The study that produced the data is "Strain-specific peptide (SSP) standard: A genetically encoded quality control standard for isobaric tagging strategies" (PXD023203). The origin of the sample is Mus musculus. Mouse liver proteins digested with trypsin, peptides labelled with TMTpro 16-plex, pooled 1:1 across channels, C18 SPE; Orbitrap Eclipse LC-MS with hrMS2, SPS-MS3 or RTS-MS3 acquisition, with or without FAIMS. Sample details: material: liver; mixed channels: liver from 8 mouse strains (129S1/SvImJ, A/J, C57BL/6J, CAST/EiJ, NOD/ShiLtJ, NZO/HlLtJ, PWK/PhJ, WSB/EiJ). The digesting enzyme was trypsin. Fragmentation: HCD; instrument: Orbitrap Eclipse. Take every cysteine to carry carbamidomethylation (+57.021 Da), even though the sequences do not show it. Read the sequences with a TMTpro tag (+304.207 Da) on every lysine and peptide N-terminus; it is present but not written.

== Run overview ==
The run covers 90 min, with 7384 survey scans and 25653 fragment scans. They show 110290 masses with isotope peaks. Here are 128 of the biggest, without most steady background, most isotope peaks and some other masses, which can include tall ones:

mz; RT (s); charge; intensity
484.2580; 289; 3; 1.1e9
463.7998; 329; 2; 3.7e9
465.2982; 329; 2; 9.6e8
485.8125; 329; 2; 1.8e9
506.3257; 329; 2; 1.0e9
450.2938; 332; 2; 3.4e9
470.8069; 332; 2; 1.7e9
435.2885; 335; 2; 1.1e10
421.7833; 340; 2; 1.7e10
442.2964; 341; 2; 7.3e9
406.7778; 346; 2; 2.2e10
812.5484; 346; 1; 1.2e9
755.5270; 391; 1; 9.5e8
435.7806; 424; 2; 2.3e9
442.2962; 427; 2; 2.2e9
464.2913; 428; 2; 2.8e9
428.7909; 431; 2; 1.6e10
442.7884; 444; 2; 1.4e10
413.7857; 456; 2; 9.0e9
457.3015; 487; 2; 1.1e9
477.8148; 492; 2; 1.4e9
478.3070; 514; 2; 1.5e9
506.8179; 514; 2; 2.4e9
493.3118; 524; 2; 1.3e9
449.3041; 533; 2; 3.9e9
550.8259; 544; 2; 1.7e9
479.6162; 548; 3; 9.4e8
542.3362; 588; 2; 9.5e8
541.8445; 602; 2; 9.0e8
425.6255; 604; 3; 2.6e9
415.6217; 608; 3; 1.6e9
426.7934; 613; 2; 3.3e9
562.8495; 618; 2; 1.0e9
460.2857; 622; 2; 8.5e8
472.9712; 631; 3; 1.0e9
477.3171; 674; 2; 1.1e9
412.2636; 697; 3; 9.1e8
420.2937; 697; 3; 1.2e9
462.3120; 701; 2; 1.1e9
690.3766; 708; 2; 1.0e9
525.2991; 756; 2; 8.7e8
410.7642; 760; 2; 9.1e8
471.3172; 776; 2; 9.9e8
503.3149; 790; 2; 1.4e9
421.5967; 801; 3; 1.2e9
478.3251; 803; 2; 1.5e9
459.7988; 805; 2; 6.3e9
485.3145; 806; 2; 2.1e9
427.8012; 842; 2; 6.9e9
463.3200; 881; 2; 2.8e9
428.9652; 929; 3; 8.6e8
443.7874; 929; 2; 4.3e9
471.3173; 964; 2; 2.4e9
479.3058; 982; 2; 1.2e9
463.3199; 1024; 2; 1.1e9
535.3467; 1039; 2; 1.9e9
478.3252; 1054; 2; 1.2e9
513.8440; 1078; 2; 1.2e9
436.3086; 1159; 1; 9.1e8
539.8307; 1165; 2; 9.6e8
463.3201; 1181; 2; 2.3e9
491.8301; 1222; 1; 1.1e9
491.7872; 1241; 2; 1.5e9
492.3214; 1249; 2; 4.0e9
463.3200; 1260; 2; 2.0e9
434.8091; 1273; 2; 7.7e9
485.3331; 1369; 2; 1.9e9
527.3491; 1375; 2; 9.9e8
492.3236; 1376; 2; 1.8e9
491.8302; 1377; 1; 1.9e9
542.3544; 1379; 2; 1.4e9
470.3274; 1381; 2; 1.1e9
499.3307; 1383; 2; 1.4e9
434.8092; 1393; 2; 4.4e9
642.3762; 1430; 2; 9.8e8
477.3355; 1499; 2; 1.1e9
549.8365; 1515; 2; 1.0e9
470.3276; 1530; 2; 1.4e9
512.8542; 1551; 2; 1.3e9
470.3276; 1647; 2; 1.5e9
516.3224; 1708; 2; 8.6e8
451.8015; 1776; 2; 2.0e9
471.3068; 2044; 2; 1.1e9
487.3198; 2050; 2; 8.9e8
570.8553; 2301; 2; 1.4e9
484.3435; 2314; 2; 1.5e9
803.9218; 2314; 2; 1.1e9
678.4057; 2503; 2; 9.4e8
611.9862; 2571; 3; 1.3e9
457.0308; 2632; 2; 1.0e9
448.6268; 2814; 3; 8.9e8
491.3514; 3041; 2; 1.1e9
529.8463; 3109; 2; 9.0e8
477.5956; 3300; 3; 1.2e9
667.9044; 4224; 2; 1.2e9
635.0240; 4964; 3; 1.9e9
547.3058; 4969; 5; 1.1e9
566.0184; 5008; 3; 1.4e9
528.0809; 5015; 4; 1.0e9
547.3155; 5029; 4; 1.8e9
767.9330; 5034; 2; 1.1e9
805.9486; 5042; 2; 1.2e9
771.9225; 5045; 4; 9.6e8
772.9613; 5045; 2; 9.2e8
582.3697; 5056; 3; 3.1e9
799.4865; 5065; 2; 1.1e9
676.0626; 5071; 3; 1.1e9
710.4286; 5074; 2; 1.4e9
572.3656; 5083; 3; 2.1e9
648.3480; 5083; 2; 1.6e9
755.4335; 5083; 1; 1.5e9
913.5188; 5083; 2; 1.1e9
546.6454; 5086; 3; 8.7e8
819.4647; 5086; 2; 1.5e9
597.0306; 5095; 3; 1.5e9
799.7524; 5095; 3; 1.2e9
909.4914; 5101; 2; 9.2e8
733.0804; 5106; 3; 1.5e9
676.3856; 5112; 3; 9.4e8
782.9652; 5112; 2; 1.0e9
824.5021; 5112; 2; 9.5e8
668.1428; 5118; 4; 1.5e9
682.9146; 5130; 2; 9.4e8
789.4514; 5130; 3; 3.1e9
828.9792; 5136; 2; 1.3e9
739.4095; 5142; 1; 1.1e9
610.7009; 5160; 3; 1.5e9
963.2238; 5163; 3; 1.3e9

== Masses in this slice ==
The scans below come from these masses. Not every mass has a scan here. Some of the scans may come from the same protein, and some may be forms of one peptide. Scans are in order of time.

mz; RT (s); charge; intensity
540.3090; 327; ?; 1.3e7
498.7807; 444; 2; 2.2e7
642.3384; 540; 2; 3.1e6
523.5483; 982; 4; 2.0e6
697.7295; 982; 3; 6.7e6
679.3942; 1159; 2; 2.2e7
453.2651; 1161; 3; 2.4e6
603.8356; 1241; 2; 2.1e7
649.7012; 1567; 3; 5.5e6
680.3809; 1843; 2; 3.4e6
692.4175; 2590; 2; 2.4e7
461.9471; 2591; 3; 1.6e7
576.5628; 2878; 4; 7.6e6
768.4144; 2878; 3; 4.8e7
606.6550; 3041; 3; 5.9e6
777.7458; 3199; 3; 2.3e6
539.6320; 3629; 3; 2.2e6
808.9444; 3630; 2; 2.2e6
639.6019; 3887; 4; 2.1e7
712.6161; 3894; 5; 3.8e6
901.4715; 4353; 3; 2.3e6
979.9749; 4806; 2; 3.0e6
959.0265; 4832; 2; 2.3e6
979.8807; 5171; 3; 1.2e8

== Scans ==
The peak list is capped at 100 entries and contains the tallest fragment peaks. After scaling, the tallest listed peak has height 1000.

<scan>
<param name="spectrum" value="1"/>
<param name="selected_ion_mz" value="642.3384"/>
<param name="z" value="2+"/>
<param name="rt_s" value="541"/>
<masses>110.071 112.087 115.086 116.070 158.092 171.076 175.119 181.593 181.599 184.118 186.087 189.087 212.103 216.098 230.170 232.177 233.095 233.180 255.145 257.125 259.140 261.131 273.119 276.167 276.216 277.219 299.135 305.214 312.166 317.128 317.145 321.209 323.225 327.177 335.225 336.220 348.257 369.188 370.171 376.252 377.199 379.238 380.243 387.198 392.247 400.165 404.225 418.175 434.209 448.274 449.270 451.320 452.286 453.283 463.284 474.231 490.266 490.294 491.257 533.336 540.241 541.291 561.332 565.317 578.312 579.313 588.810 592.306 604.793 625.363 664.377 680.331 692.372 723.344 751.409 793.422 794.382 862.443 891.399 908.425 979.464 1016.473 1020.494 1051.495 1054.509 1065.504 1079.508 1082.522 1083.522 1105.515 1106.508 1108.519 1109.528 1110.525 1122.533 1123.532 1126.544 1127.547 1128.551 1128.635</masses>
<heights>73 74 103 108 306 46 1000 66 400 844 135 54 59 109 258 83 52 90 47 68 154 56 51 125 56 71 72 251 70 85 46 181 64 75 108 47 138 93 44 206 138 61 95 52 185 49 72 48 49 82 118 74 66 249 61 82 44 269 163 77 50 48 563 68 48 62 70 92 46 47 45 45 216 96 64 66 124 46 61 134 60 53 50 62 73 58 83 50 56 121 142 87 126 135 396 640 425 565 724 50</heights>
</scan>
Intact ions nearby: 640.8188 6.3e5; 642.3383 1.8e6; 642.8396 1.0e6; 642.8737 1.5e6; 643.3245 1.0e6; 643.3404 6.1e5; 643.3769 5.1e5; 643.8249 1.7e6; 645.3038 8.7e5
Candidate sequences: {"ANAMTSQTR": 0.99}
Fragment ions: 112.087 imm R-NH3, 158.092 y(1)-NH3+, 175.119 y(1)+, 259.140 y(2)-NH3+, 276.167 y(2)+, 299.135 int TSQ-H2O, 305.214 whole tag, 317.128 int NAM, 317.145 int TSQ, 348.257 a(1)+, 376.252 b(1)+, 387.198 y(3)-NH3+, 404.225 y(3)+, 418.175 int NAMT, 474.231 y(4)-NH3+, 490.294 b(2)+, 491.257 y(4)+, 533.336 a(3)+, 561.332 b(3)+, 592.306 y(5)+, 664.377 a(4)+, 692.372 b(4)+, 723.344 y(6)+, 793.422 b(5)+, 794.382 y(7)+, 862.443 b(6)-H2O+, 891.399 y(8)-NH3+, 908.425 y(8)+

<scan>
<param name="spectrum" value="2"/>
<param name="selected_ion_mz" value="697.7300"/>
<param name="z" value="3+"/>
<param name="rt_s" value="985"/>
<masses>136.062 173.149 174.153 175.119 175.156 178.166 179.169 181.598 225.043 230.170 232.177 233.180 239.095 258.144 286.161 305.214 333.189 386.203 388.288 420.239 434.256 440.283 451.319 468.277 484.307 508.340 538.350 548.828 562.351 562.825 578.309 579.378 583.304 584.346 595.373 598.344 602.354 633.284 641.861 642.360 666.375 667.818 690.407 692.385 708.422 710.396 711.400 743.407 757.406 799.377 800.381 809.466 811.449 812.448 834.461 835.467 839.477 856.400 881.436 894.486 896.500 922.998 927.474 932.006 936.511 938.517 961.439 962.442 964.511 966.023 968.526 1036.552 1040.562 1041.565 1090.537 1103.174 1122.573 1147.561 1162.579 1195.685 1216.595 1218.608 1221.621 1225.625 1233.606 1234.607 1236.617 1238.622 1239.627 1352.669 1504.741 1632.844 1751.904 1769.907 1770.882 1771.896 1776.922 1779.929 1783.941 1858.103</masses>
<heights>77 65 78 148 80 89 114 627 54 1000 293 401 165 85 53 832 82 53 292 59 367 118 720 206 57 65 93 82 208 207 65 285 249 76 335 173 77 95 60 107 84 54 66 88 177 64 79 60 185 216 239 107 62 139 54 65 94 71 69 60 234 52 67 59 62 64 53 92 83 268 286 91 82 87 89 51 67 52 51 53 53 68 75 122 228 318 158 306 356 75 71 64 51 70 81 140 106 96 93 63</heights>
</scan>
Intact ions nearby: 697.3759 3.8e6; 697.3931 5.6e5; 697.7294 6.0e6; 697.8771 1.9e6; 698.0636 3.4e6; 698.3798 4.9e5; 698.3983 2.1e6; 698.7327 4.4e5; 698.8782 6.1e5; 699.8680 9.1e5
Candidate sequences: {"EKEEASTEQK": 0.99}
Fragment ions: 305.214 whole tag, 434.256 b(1)+, 451.319 y(1)+, 562.351 y(2)-NH3+, 562.825 b(4)++, 579.378 y(2)+, 598.344 b(5)++, 641.861 b(6)++, 690.407 y(3)-H2O+, 692.385 b(7)++, 708.422 y(3)+, 809.466 y(4)+, 896.500 y(5)+, 1195.685 b(5)+, 1225.625 y(8)+

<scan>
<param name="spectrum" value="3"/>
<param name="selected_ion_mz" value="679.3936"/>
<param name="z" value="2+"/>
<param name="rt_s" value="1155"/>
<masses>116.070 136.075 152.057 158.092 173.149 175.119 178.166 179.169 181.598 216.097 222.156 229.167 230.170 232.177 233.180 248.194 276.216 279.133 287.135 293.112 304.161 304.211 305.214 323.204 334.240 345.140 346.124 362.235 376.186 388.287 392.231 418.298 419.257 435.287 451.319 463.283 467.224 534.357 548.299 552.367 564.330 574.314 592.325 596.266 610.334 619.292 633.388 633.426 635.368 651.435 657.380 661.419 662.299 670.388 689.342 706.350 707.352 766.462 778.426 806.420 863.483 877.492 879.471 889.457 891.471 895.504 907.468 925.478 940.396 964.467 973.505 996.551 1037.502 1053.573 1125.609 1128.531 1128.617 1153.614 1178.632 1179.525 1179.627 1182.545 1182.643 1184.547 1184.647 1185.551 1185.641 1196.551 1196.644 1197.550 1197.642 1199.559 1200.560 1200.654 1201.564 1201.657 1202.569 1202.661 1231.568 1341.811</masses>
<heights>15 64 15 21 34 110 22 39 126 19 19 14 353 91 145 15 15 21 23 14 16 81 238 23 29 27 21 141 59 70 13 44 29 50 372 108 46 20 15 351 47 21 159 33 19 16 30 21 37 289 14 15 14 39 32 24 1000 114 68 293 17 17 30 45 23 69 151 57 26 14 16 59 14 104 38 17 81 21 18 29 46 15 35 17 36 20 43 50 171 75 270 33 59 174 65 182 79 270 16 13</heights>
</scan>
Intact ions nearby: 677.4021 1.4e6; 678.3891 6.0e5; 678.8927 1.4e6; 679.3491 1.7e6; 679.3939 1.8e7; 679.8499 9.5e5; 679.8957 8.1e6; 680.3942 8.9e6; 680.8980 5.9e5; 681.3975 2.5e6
Candidate sequences: {"GTEDVTK": 0.99}
Fragment ions: 305.214 whole tag, 334.240 a(1)+, 346.124 int TED, 362.235 b(1)+, 435.287 a(2)+, 451.319 y(1)+, 463.283 b(2)+, 534.357 y(2)-H2O+, 552.367 y(2)+, 564.330 a(3)+, 574.314 b(3)-H2O+, 592.325 b(3)+, 633.426 y(3)-H2O+, 651.435 y(3)+, 670.388 p-H2O++, 689.342 b(4)-H2O+, 707.352 b(4)+, 766.462 y(4)+, 778.426 a(5)+, 806.420 b(5)+, 877.492 y(5)-H2O+, 879.471 a(6)+, 889.457 b(6)-H2O+, 895.504 y(5)+, 907.468 b(6)+, 996.551 y(6)+

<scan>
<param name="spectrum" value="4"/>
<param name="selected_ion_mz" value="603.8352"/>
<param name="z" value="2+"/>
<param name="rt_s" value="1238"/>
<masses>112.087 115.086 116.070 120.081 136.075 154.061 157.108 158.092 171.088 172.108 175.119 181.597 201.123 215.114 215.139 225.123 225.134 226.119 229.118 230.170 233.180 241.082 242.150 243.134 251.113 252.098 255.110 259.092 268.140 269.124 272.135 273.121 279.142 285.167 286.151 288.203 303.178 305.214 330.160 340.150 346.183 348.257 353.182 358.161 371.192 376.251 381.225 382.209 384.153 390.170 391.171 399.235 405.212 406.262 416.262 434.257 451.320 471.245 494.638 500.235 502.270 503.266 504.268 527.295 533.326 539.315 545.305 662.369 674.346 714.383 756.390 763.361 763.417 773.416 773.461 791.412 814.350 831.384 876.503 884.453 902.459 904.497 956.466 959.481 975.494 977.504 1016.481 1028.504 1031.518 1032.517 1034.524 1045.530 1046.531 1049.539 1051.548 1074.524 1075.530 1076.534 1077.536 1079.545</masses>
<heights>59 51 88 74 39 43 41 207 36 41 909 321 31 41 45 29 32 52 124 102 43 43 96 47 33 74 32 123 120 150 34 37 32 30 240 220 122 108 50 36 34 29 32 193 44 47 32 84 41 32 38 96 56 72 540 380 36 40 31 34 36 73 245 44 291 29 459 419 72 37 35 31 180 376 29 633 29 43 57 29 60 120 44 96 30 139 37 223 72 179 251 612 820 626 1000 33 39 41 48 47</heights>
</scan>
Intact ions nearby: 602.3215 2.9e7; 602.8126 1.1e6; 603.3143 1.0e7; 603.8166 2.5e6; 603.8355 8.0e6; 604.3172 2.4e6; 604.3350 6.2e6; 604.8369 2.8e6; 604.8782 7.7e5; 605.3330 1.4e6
Candidate sequences: {"EVEELQR": 0.90}
Fragment ions: 112.087 imm R-NH3, 157.108 y(1)-H2O+, 158.092 y(1)-NH3+, 175.119 y(1)+, 285.167 y(2)-H2O+, 286.151 y(2)-NH3+, 303.178 y(2)+, 305.214 whole tag, 340.150 int VEE-H2O, 353.182 int ELQ-H2O, 358.161 int VEE, 371.192 int ELQ, 399.235 y(3)-NH3+, 406.262 a(1)+, 416.262 y(3)+, 434.257 b(1)+, 471.245 int VEEL, 500.235 int EELQ, 527.295 y(4)-H2O+, 533.326 b(2)+, 545.305 y(4)+, 662.369 b(3)+, 674.346 y(5)+, 756.390 y(6)-NH3+, 763.417 a(4)+, 773.416 y(6)+, 791.412 b(4)+, 876.503 a(5)+, 904.497 b(5)+

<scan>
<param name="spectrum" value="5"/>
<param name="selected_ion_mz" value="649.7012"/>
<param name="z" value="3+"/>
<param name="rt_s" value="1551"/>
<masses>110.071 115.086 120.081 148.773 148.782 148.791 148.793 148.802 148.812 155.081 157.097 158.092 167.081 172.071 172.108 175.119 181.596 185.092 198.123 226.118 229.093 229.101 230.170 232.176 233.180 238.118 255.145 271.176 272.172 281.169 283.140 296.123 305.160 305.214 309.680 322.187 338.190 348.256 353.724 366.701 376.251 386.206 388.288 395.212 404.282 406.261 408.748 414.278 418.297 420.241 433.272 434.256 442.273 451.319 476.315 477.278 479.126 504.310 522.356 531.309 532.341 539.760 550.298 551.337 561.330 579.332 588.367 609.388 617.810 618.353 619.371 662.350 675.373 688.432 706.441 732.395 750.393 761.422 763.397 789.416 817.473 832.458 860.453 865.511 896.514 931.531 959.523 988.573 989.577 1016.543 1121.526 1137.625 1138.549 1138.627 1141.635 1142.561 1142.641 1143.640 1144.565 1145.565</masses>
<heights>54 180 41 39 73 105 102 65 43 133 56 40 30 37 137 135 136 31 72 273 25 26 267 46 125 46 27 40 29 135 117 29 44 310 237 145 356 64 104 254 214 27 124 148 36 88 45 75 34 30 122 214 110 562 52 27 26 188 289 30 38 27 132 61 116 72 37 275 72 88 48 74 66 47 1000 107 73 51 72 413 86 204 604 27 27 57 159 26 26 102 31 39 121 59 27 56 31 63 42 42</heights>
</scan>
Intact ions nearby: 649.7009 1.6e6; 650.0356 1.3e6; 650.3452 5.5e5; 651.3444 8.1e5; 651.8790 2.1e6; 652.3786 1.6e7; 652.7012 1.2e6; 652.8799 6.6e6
Candidate sequences: {"AGAGGGGGAVGPQPSAK": 0.99}
Fragment ions: 155.081 int GP, 157.097 int VG, 167.081 int PS-H2O, 172.071 int GGG, 185.092 int PS, 198.123 int PQ-CO, 226.118 int PQ, 229.093 int GGGG, 283.140 int GPQ, 305.214 whole tag, 348.256 a(1)+, 353.724 y(4)++, 376.251 b(1)+, 408.748 y(5)-H2O++, 433.272 b(2)+, 451.319 y(1)+, 476.315 a(3)+, 504.310 b(3)+, 522.356 y(2)+, 561.330 b(4)+, 609.388 y(3)+, 618.353 b(5)+, 675.373 b(6)+, 688.432 y(4)-H2O+, 706.441 y(4)+, 732.395 b(7)+, 761.422 a(8)+, 789.416 b(8)+, 817.473 y(5)-NH3+, 832.458 a(9)+, 860.453 b(9)+, 931.531 a(10)+, 959.523 b(10)+, 988.573 y(7)+, 989.577 y(7)+ isotope, 1016.543 b(11)+

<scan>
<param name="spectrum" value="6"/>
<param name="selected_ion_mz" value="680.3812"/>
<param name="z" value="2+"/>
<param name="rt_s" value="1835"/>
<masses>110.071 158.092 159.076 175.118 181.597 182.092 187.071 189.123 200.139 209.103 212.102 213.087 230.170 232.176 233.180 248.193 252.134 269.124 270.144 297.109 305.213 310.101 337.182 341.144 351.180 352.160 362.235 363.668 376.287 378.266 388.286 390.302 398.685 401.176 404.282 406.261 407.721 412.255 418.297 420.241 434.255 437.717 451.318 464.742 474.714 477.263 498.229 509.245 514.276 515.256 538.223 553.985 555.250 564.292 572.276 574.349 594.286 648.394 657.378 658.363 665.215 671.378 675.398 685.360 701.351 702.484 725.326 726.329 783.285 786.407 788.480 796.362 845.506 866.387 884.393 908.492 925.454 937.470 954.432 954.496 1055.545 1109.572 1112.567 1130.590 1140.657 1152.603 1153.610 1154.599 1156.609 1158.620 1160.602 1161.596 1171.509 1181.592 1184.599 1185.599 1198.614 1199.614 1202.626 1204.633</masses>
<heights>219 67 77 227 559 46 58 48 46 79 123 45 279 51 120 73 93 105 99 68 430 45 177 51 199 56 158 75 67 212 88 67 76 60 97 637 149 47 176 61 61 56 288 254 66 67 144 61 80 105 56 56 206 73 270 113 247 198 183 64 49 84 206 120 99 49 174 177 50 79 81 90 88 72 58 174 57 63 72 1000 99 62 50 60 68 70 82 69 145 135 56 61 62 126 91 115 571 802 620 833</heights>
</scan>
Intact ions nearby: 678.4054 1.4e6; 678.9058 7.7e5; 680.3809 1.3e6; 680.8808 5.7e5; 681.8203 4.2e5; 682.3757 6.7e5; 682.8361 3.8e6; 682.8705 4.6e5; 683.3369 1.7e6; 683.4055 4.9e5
Candidate sequences: {"TPATLGPNT(+27.99)R": 0.85}
Fragment ions: 158.092 y(1)-NH3+, 175.118 y(1)+, 252.134 int PAT-H2O, 269.124 int GPN, 270.144 int PAT, 305.213 whole tag, 341.144 int PNT(+27.99), 378.266 a(1)+, 401.176 y(3)-NH3+, 406.261 b(1)+, 498.229 y(4)-NH3+, 515.256 y(4)+, 555.250 y(5)-NH3+, 572.276 y(5)+, 574.349 b(3)+, 671.378 p-H2O++, 675.398 b(4)+, 685.360 y(6)+, 786.407 y(7)+, 788.480 b(5)+, 845.506 b(6)+, 937.470 y(9)-NH3+, 954.496 y(9)+

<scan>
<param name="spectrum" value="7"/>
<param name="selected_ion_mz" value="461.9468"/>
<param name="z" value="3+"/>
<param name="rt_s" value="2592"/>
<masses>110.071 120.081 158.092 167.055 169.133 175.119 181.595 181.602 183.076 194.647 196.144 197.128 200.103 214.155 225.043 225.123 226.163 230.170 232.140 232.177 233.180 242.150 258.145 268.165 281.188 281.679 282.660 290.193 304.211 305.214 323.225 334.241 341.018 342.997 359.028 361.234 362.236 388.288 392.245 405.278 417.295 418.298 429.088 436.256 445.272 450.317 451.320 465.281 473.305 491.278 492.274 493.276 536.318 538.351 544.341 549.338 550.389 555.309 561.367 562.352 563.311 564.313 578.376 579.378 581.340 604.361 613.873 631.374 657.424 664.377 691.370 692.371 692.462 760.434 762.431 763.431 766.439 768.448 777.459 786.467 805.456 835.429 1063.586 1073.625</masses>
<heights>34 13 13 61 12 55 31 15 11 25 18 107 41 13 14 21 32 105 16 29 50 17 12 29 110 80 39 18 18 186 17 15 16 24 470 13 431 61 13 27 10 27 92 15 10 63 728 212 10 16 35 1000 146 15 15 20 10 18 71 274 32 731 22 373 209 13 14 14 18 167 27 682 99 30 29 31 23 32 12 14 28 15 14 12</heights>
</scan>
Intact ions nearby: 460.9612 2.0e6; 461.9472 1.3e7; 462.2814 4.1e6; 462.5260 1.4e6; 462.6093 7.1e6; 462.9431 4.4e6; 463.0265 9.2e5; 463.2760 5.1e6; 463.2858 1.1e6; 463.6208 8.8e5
Candidate sequences: {"GMAQIQK": 0.85}
Fragment ions: 200.103 int AQ, 214.155 int QI-CO, 226.163 y(1)++, 242.150 int QI, 281.679 y(2)-NH3++, 290.193 y(2)++, 305.214 whole tag, 334.241 a(1)+, 362.236 b(1)+, 451.320 y(1)+, 465.281 a(2)+, 493.276 b(2)+, 536.318 a(3)+, 561.367 y(2)-H2O+, 562.352 y(2)-NH3+, 564.313 b(3)+, 579.378 y(2)+, 664.377 a(4)+, 692.371 b(4)+, 692.462 y(3)+, 777.459 a(5)+, 805.456 b(5)+

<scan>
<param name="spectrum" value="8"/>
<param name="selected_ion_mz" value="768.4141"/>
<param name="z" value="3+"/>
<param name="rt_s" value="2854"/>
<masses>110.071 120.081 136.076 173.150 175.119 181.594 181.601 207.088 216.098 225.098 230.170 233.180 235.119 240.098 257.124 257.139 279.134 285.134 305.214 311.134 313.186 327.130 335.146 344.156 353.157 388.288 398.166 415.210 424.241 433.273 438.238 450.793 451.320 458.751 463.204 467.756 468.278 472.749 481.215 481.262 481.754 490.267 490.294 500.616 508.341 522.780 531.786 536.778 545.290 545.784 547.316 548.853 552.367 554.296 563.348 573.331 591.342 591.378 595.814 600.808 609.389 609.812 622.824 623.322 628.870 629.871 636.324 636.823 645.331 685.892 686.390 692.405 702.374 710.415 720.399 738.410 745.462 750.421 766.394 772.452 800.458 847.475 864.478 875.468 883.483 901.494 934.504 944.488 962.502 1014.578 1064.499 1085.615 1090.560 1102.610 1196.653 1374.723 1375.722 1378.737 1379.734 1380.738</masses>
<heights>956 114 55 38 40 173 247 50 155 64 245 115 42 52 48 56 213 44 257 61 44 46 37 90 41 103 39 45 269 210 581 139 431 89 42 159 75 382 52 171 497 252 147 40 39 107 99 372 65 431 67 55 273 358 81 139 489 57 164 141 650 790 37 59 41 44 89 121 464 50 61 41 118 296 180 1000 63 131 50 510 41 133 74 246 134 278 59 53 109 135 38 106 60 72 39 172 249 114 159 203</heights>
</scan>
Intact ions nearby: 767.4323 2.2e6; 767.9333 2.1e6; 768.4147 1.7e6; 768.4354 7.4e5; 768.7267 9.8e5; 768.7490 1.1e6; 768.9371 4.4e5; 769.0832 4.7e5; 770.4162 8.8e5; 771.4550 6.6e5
Candidate sequences: {"QGTFHSQQALEYGTK": 0.99}
Fragment ions: 110.071 imm H, 120.081 imm F, 136.076 imm Y, 207.088 int HS-H2O, 216.098 int SQ, 225.098 int HS, 257.124 int QQ, 257.139 int FH-CO, 285.134 int FH, 305.214 whole tag, 313.186 int QAL, 335.146 int HSQ-H2O, 344.156 int SQQ, 353.157 int HSQ, 433.273 b(1)+, 438.238 b(5)++, 451.320 y(1)+, 472.749 b(6)-H2O++, 481.215 int HSQQ, 481.754 b(6)++, 490.294 b(2)+, 536.778 b(7)-H2O++, 545.784 b(7)++, 552.367 y(2)+, 563.348 a(3)+, 573.331 b(3)-H2O+, 591.342 b(3)+, 591.378 y(3)-H2O+, 600.808 b(8)-H2O++, 609.389 y(3)+, 609.812 b(8)++, 636.324 b(9)-H2O++, 636.823 b(9)-NH3++, 645.331 b(9)++, 710.415 a(4)+, 720.399 b(4)-H2O+, 738.410 b(4)+, 766.394 b(11)++, 772.452 y(4)+, 847.475 a(5)+, 875.468 b(5)+, 883.483 y(5)-H2O+, 901.494 y(5)+, 934.504 a(6)+, 944.488 b(6)-H2O+, 962.502 b(6)+, 1014.578 y(6)+, 1085.615 y(7)+, 1090.560 b(7)+, 1196.653 y(8)-NH3+

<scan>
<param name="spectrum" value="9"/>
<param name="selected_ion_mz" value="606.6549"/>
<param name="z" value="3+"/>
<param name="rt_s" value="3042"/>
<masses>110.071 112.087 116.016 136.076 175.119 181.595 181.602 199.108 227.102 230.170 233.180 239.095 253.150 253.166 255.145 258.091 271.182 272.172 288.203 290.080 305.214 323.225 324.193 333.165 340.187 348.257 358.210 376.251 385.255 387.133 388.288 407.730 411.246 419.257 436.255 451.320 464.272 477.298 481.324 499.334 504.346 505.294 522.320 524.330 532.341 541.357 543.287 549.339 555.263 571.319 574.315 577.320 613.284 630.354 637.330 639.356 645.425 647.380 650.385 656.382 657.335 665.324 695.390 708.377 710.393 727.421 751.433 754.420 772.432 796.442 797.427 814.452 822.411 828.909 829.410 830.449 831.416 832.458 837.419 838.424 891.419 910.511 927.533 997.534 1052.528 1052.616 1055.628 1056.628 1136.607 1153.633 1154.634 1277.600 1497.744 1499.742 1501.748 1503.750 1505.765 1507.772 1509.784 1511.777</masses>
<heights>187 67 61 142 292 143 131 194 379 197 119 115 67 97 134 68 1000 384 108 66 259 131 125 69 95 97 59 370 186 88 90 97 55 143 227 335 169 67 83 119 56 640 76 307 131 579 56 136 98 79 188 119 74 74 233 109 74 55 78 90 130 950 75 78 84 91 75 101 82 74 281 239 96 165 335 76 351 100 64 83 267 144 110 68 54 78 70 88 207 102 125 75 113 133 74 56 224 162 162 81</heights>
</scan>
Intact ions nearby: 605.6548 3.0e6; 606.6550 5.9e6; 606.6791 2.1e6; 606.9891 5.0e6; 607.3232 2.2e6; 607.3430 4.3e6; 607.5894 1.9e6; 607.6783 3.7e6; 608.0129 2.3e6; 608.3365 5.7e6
Candidate sequences: {"AECPELSADLRPR": 0.99}
Fragment ions: 112.087 imm R-NH3, 175.119 y(1)+, 199.108 int PE-CO, 227.102 int PE, 255.145 y(2)-NH3+, 258.091 int CP, 271.182 y(4)++, 272.172 y(2)+, 290.080 int EC, 305.214 whole tag, 340.187 int PEL, 348.257 a(1)+, 376.251 b(1)+, 387.133 int ECP, 407.730 y(7)++, 411.246 y(3)-NH3+, 464.272 y(8)++, 477.298 a(2)+, 505.294 b(2)+, 524.330 y(4)-NH3+, 541.357 y(4)+, 577.320 y(10)++, 613.284 int PELSAD, 637.330 a(3)+, 639.356 y(5)-NH3+, 656.382 y(5)+, 657.335 y(11)++, 665.324 b(3)+, 710.393 y(6)-NH3+, 727.421 y(6)+, 796.442 y(7)-H2O+, 797.427 y(7)-NH3+, 814.452 y(7)+, 891.419 b(5)+, 910.511 y(8)-NH3+, 927.533 y(8)+, 1136.607 y(10)-NH3+, 1153.633 y(10)+, 1154.634 y(10)+ isotope, 1277.600 b(9)+

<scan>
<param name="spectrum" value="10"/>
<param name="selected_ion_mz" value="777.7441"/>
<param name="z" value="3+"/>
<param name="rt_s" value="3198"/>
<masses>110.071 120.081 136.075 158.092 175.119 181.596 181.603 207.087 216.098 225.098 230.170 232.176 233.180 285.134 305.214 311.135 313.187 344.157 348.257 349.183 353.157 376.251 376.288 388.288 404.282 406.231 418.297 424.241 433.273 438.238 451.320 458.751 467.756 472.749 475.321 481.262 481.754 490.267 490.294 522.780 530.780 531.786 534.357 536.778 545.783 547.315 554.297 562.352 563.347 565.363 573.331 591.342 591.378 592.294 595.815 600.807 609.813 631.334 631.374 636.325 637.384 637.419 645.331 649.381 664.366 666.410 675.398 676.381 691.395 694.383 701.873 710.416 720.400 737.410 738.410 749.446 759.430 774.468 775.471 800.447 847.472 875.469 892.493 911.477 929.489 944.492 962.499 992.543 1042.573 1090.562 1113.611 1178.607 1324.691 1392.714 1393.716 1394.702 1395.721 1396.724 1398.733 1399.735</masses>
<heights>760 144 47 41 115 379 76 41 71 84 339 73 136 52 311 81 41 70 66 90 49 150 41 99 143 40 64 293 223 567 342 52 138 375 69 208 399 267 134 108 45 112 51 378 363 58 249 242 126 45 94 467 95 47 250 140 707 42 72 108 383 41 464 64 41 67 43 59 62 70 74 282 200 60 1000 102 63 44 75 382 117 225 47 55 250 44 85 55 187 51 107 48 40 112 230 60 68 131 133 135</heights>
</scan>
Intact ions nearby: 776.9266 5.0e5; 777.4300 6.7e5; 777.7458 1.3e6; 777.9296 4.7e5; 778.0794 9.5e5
Relative to scan 8, the neutral mass is about 27.99 Da heavier. The peaks in common include scan 8's b(5)++, b(6)+, b(6)++, b(7)+, b(7)++, b(8)++, b(9)++ and y(1)+. Moved by the same mass: that scan's y(3)+ to 637.384, y(4)+ to 800.447, y(5)+ to 929.489, y(6)+ to 1042.573, y(7)+ to 1113.611.
Candidate sequences: {"QGTFHSQQALEYGT(+27.99)K": 0.85}
Fragment ions: 110.071 imm H, 120.081 imm F, 136.075 imm Y, 207.087 int HS-H2O, 216.098 int SQ, 225.098 int HS, 285.134 int FH, 305.214 whole tag, 313.187 int QAL, 344.157 int SQQ, 353.157 int HSQ, 433.273 b(1)+, 438.238 b(5)++, 451.320 y(1)+, 472.749 b(6)-H2O++, 481.754 b(6)++, 490.294 b(2)+, 536.778 b(7)-H2O++, 545.783 b(7)++, 562.352 y(2)-H2O+, 563.347 a(3)+, 573.331 b(3)-H2O+, 591.342 b(3)+, 600.807 b(8)-H2O++, 609.813 b(8)++, 636.325 b(9)-H2O++, 637.384 y(3)+, 645.331 b(9)++, 701.873 b(10)++, 710.416 a(4)+, 720.400 b(4)-H2O+, 738.410 b(4)+, 800.447 y(4)+, 847.472 a(5)+, 875.469 b(5)+, 911.477 y(5)-H2O+, 929.489 y(5)+, 944.492 b(6)-H2O+, 962.499 b(6)+, 1042.573 y(6)+, 1090.562 b(7)+, 1113.611 y(7)+

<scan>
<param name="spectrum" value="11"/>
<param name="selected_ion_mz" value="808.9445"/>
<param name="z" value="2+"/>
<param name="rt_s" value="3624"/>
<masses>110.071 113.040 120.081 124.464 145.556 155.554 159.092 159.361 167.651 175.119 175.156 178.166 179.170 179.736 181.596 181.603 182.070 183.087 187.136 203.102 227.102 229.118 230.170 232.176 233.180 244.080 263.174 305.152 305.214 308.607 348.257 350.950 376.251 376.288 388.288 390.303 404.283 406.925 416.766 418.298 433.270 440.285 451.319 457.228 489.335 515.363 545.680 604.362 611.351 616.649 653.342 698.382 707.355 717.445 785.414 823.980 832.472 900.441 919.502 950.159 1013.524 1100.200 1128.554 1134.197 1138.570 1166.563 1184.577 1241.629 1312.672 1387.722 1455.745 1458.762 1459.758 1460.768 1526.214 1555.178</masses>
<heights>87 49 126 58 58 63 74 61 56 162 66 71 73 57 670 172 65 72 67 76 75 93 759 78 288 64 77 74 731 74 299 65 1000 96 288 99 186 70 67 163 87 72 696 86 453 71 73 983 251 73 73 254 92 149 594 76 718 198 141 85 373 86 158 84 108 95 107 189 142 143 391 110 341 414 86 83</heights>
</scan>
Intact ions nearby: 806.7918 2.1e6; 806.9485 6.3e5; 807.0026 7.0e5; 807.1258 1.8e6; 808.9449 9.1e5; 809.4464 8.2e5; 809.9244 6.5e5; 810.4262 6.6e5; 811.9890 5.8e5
Candidate sequences: {"ALDLDSSCK": 0.99}
Fragment ions: 229.118 int LD, 305.214 whole tag, 348.257 a(1)+, 376.251 b(1)+, 451.319 y(1)+, 457.228 int LDLD, 489.335 b(2)+, 604.362 b(3)+, 611.351 y(2)+, 698.382 y(3)+, 717.445 b(4)+, 785.414 y(4)+, 832.472 b(5)+, 900.441 y(5)+, 919.502 b(6)+, 1013.524 y(6)+, 1128.554 y(7)+, 1138.570 a(8)+, 1166.563 b(8)+, 1241.629 y(8)+

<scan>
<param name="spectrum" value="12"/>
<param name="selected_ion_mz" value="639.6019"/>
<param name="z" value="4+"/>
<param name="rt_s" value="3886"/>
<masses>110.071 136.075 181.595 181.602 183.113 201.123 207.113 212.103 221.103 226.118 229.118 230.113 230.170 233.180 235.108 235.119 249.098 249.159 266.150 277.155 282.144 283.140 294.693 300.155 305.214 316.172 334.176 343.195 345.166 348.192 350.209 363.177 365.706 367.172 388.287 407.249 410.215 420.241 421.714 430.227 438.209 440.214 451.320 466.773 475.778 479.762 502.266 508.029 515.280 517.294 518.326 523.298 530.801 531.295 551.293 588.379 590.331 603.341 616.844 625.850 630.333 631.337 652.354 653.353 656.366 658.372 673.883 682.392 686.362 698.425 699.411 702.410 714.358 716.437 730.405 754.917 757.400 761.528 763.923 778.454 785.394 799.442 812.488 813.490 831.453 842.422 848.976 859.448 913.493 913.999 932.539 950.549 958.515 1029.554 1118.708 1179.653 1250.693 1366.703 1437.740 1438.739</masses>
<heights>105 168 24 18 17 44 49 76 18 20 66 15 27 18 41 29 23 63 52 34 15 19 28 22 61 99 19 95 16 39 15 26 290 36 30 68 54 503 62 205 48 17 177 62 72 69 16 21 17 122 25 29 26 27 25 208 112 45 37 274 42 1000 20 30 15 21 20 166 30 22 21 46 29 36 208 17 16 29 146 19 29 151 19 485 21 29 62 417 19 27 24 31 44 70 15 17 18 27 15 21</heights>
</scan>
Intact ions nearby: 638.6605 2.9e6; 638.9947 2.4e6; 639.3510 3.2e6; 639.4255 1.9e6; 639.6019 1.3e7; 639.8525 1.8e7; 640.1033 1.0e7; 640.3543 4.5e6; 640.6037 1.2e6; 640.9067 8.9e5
Candidate sequences: {"DPNVEVAYIATQHPQHK": 0.99}
Fragment ions: 110.071 imm H, 136.075 imm Y, 201.123 int VE-CO, 207.113 int AY-CO, 212.103 int PN, 226.118 int PQ, 229.118 int VE, 230.113 int TQ, 235.108 int AY, 235.119 int HP, 249.159 int YI-CO, 277.155 int YI, 282.144 int EVA-H2O, 294.693 y(2)++, 300.155 int EVA, 305.214 whole tag, 334.176 int VAY, 348.192 int AYI, 350.209 y(3)-NH3++, 363.177 int QHP, 367.172 int TQH, 407.249 y(4)++, 420.241 b(1)+, 438.209 int ATQH, 440.214 int PNVE, 451.320 y(1)+, 475.778 y(5)++, 517.294 b(2)+, 531.295 y(6)-NH3++, 588.379 y(2)+, 590.331 y(7)++, 603.341 a(3)+, 616.844 y(8)-H2O++, 625.850 y(8)++, 631.337 b(3)+, 673.883 y(9)-NH3++, 682.392 y(9)++, 698.425 y(3)-H2O+, 699.411 y(3)-NH3+, 702.410 a(4)+, 716.437 y(3)+, 730.405 b(4)+, 754.917 y(10)-H2O++, 763.923 y(10)++, 799.442 y(11)++, 813.490 y(4)+, 831.453 a(5)+, 842.422 b(5)-NH3+, 848.976 y(12)++, 859.448 b(5)+, 913.493 y(13)++, 913.999 y(13)++ isotope, 950.549 y(5)+, 958.515 b(6)+, 1029.554 b(7)+, 1179.653 y(7)+, 1250.693 y(8)+

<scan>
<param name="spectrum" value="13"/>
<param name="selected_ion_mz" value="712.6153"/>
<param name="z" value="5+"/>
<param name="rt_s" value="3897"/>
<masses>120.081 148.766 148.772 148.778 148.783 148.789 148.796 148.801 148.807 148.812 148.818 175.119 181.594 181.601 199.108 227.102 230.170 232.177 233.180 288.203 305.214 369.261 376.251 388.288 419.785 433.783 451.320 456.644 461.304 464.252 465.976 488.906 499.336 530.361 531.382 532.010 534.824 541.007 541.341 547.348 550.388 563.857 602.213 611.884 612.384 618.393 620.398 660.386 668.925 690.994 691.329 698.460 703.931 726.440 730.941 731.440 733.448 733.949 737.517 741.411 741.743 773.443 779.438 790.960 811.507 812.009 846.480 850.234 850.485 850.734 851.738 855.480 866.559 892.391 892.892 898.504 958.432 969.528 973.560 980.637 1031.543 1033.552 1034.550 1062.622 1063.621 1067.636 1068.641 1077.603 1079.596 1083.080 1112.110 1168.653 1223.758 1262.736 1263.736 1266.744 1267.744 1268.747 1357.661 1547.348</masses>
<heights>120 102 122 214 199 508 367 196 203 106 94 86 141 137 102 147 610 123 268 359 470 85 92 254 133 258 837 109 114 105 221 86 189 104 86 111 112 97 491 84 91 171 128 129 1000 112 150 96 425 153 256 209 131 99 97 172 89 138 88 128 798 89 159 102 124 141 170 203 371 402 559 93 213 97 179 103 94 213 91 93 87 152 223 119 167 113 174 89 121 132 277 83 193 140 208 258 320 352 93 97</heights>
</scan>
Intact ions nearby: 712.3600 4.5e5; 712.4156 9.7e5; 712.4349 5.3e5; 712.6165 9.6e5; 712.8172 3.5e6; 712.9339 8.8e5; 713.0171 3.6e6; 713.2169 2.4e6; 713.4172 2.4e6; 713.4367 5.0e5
Candidate sequences: {"KEPKPEPMEEDLPENKK": 0.99}
Fragment ions: 305.214 whole tag, 369.261 b(1)++, 433.783 b(2)++, 451.320 y(1)+, 465.976 b(4)+++, 499.336 y(3)++, 541.341 b(6)+++, 563.857 y(4)++, 602.213 int PMEED, 612.384 y(5)++, 660.386 b(9)+++, 668.925 y(6)++, 698.460 b(4)++, 726.440 y(7)++, 737.517 b(1)+, 741.743 b(11)+++, 773.443 int PENK, 779.438 b(12)+++, 790.960 y(8)++, 811.507 b(6)++, 812.009 b(6)++ isotope, 846.480 y(9)-H2O++, 855.480 y(9)++, 866.559 b(2)+, 898.504 y(15)+++, 969.528 y(11)++, 980.637 y(3)-NH3+, 1112.110 b(11)++, 1168.653 b(12)++, 1223.758 y(5)+

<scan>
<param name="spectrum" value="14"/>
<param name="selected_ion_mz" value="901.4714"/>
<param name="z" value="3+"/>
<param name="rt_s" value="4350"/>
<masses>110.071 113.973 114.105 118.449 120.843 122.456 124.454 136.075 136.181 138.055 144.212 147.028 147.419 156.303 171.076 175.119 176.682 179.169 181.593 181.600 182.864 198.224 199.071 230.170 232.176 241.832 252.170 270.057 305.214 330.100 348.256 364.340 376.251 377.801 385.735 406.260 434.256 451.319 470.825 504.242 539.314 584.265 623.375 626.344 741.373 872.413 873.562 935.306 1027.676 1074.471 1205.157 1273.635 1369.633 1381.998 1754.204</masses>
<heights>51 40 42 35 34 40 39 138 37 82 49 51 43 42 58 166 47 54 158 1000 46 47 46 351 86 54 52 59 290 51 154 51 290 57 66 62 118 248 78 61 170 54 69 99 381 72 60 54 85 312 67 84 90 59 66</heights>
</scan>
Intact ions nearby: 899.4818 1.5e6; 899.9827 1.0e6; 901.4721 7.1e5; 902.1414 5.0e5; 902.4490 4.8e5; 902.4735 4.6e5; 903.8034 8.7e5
Candidate sequences: {"AYSDMSDLTEEESGKK": 0.99}
Fragment ions: 136.075 imm Y, 305.214 whole tag, 348.256 a(1)+, 376.251 b(1)+, 451.319 y(1)+, 470.825 y(3)++, 539.314 b(2)+, 626.344 b(3)+, 741.373 b(4)+, 872.413 b(5)+, 1027.676 y(4)+, 1074.471 b(7)+

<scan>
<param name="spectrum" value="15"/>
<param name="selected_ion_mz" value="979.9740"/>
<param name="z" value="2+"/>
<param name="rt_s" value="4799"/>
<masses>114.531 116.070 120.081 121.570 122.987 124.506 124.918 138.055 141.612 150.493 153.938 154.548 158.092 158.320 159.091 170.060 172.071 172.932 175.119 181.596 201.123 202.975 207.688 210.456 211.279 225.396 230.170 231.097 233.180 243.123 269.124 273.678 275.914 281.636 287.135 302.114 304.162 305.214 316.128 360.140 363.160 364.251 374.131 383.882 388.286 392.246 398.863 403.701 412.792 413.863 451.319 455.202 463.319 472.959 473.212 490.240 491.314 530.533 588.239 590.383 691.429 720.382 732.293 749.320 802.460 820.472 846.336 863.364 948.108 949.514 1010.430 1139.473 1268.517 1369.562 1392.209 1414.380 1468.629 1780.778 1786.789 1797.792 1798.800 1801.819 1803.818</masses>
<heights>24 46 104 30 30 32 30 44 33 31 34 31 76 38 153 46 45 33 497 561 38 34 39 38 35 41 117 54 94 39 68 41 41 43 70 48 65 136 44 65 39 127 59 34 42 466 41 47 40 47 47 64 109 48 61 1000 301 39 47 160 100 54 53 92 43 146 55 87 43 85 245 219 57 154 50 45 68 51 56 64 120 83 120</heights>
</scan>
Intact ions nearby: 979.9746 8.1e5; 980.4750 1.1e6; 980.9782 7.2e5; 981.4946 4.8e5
Candidate sequences: {"SVVTEEFNGSDWER": 0.99}
Fragment ions: 120.081 imm F, 158.092 y(1)-NH3+, 159.091 imm W, 172.071 int NG, 175.119 y(1)+, 201.123 int VT, 231.097 int TE, 287.135 y(2)-NH3+, 302.114 int DW, 304.162 y(2)+, 305.214 whole tag, 316.128 int WE, 360.140 int TEE, 364.251 a(1)+, 374.131 int NGSD, 392.246 b(1)+, 463.319 a(2)+, 473.212 y(3)-NH3+, 490.240 y(3)+, 491.314 b(2)+, 588.239 y(4)-NH3+, 590.383 b(3)+, 691.429 b(4)+, 732.293 y(6)-NH3+, 749.320 y(6)+, 802.460 b(5)-H2O+, 820.472 b(5)+, 846.336 y(7)-NH3+, 863.364 y(7)+, 949.514 b(6)+, 1010.430 y(8)+, 1139.473 y(9)+, 1268.517 y(10)+, 1369.562 y(11)+, 1468.629 y(12)+

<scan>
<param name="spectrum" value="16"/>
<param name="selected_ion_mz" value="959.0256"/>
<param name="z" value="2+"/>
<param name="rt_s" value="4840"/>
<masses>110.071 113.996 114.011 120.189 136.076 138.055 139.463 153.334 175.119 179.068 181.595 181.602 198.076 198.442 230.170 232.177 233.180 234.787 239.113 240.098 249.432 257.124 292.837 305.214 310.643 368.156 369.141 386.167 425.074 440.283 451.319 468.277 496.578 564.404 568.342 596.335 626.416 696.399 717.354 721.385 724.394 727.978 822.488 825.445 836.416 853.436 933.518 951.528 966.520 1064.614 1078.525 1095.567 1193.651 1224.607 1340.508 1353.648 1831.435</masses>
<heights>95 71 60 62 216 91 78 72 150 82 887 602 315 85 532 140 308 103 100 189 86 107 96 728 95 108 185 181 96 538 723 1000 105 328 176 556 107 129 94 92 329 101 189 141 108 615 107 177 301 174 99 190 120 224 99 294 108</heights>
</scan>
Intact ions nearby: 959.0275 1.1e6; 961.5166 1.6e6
Candidate sequences: {"YQQELEEEIK": 0.99}
Fragment ions: 136.076 imm Y, 257.124 int QQ, 305.214 whole tag, 368.156 int QQE-H2O, 386.167 int QQE, 440.283 a(1)+, 451.319 y(1)+, 468.277 b(1)+, 564.404 y(2)+, 568.342 a(2)+, 596.335 b(2)+, 696.399 a(3)+, 724.394 b(3)+, 822.488 y(4)+, 825.445 a(4)+, 836.416 b(4)-NH3+, 853.436 b(4)+, 933.518 y(5)-H2O+, 951.528 y(5)+, 966.520 b(5)+, 1064.614 y(6)+, 1095.567 b(6)+, 1193.651 y(7)+, 1224.607 b(7)+, 1353.648 b(8)+

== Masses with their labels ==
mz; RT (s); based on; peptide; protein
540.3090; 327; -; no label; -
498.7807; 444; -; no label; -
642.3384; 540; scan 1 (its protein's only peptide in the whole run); ANAMTSQTR; Clec4f (rests on one peptide)
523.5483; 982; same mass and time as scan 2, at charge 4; EKEEASTEQK; Slc2a2
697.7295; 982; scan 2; EKEEASTEQK; Slc2a2
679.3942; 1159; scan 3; GTEDVTK; Slc2a2
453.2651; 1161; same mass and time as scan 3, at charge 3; GTEDVTK; Slc2a2
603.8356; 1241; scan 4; EVEELQR; Rmdn3
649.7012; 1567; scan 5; AGAGGGGGAVGPQPSAK; Cenpv
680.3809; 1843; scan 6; TPATLGPNT(+27.99)R; Ugt2b36
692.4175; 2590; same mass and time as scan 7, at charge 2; GMAQIQK; Dhdh
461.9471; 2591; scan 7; GMAQIQK; Dhdh
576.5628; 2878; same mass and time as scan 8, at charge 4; QGTFHSQQALEYGTK; Suclg1
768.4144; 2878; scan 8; QGTFHSQQALEYGTK; Suclg1
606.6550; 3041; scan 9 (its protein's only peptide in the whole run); AECPELSADLRPR; Ttpa (rests on one peptide)
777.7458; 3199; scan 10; QGTFHSQQALEYGT(+27.99)K; Suclg1
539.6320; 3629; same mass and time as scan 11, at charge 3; ALDLDSSCK; Stip1
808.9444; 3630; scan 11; ALDLDSSCK; Stip1
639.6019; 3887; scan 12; DPNVEVAYIATQHPQHK; Dhdh
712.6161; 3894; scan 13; KEPKPEPMEEDLPENKK; Stip1
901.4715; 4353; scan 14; AYSDMSDLTEEESGKK; Rmdn3
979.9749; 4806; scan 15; SVVTEEFNGSDWER; Cenpv
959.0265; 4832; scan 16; YQQELEEEIK; Atl3
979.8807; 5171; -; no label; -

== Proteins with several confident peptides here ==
- Scans 2 and 3: 2 peptides of Solute carrier family 2, facilitated glucose transporter member 2 (Slc2a2, P14246). These scans cover residues 264-270 and 278-287 of its 523 residues.
- Scans 4 and 14: 2 peptides of Regulator of microtubule dynamics protein 3 (Rmdn3, Q3UJU9). These scans cover residues 107-113 and 284-299 of its 470 residues.
- Scans 5 and 15: 2 peptides of Centromere protein V (Cenpv, Q9CXS4). These scans cover residues 40-56 and 225-238 of its 252 residues.
- Scans 7 and 12: 2 peptides of Trans-1,2-dihydrobenzene-1,2-diol dehydrogenase (Dhdh, Q9DBB8). These scans cover residues 64-80 and 245-251 of its 333 residues.
- Scans 11 and 13: 2 peptides of Stress-induced-phosphoprotein 1 (Stip1, Q60864). These scans cover residues 207-223 and 454-462 of its 543 residues.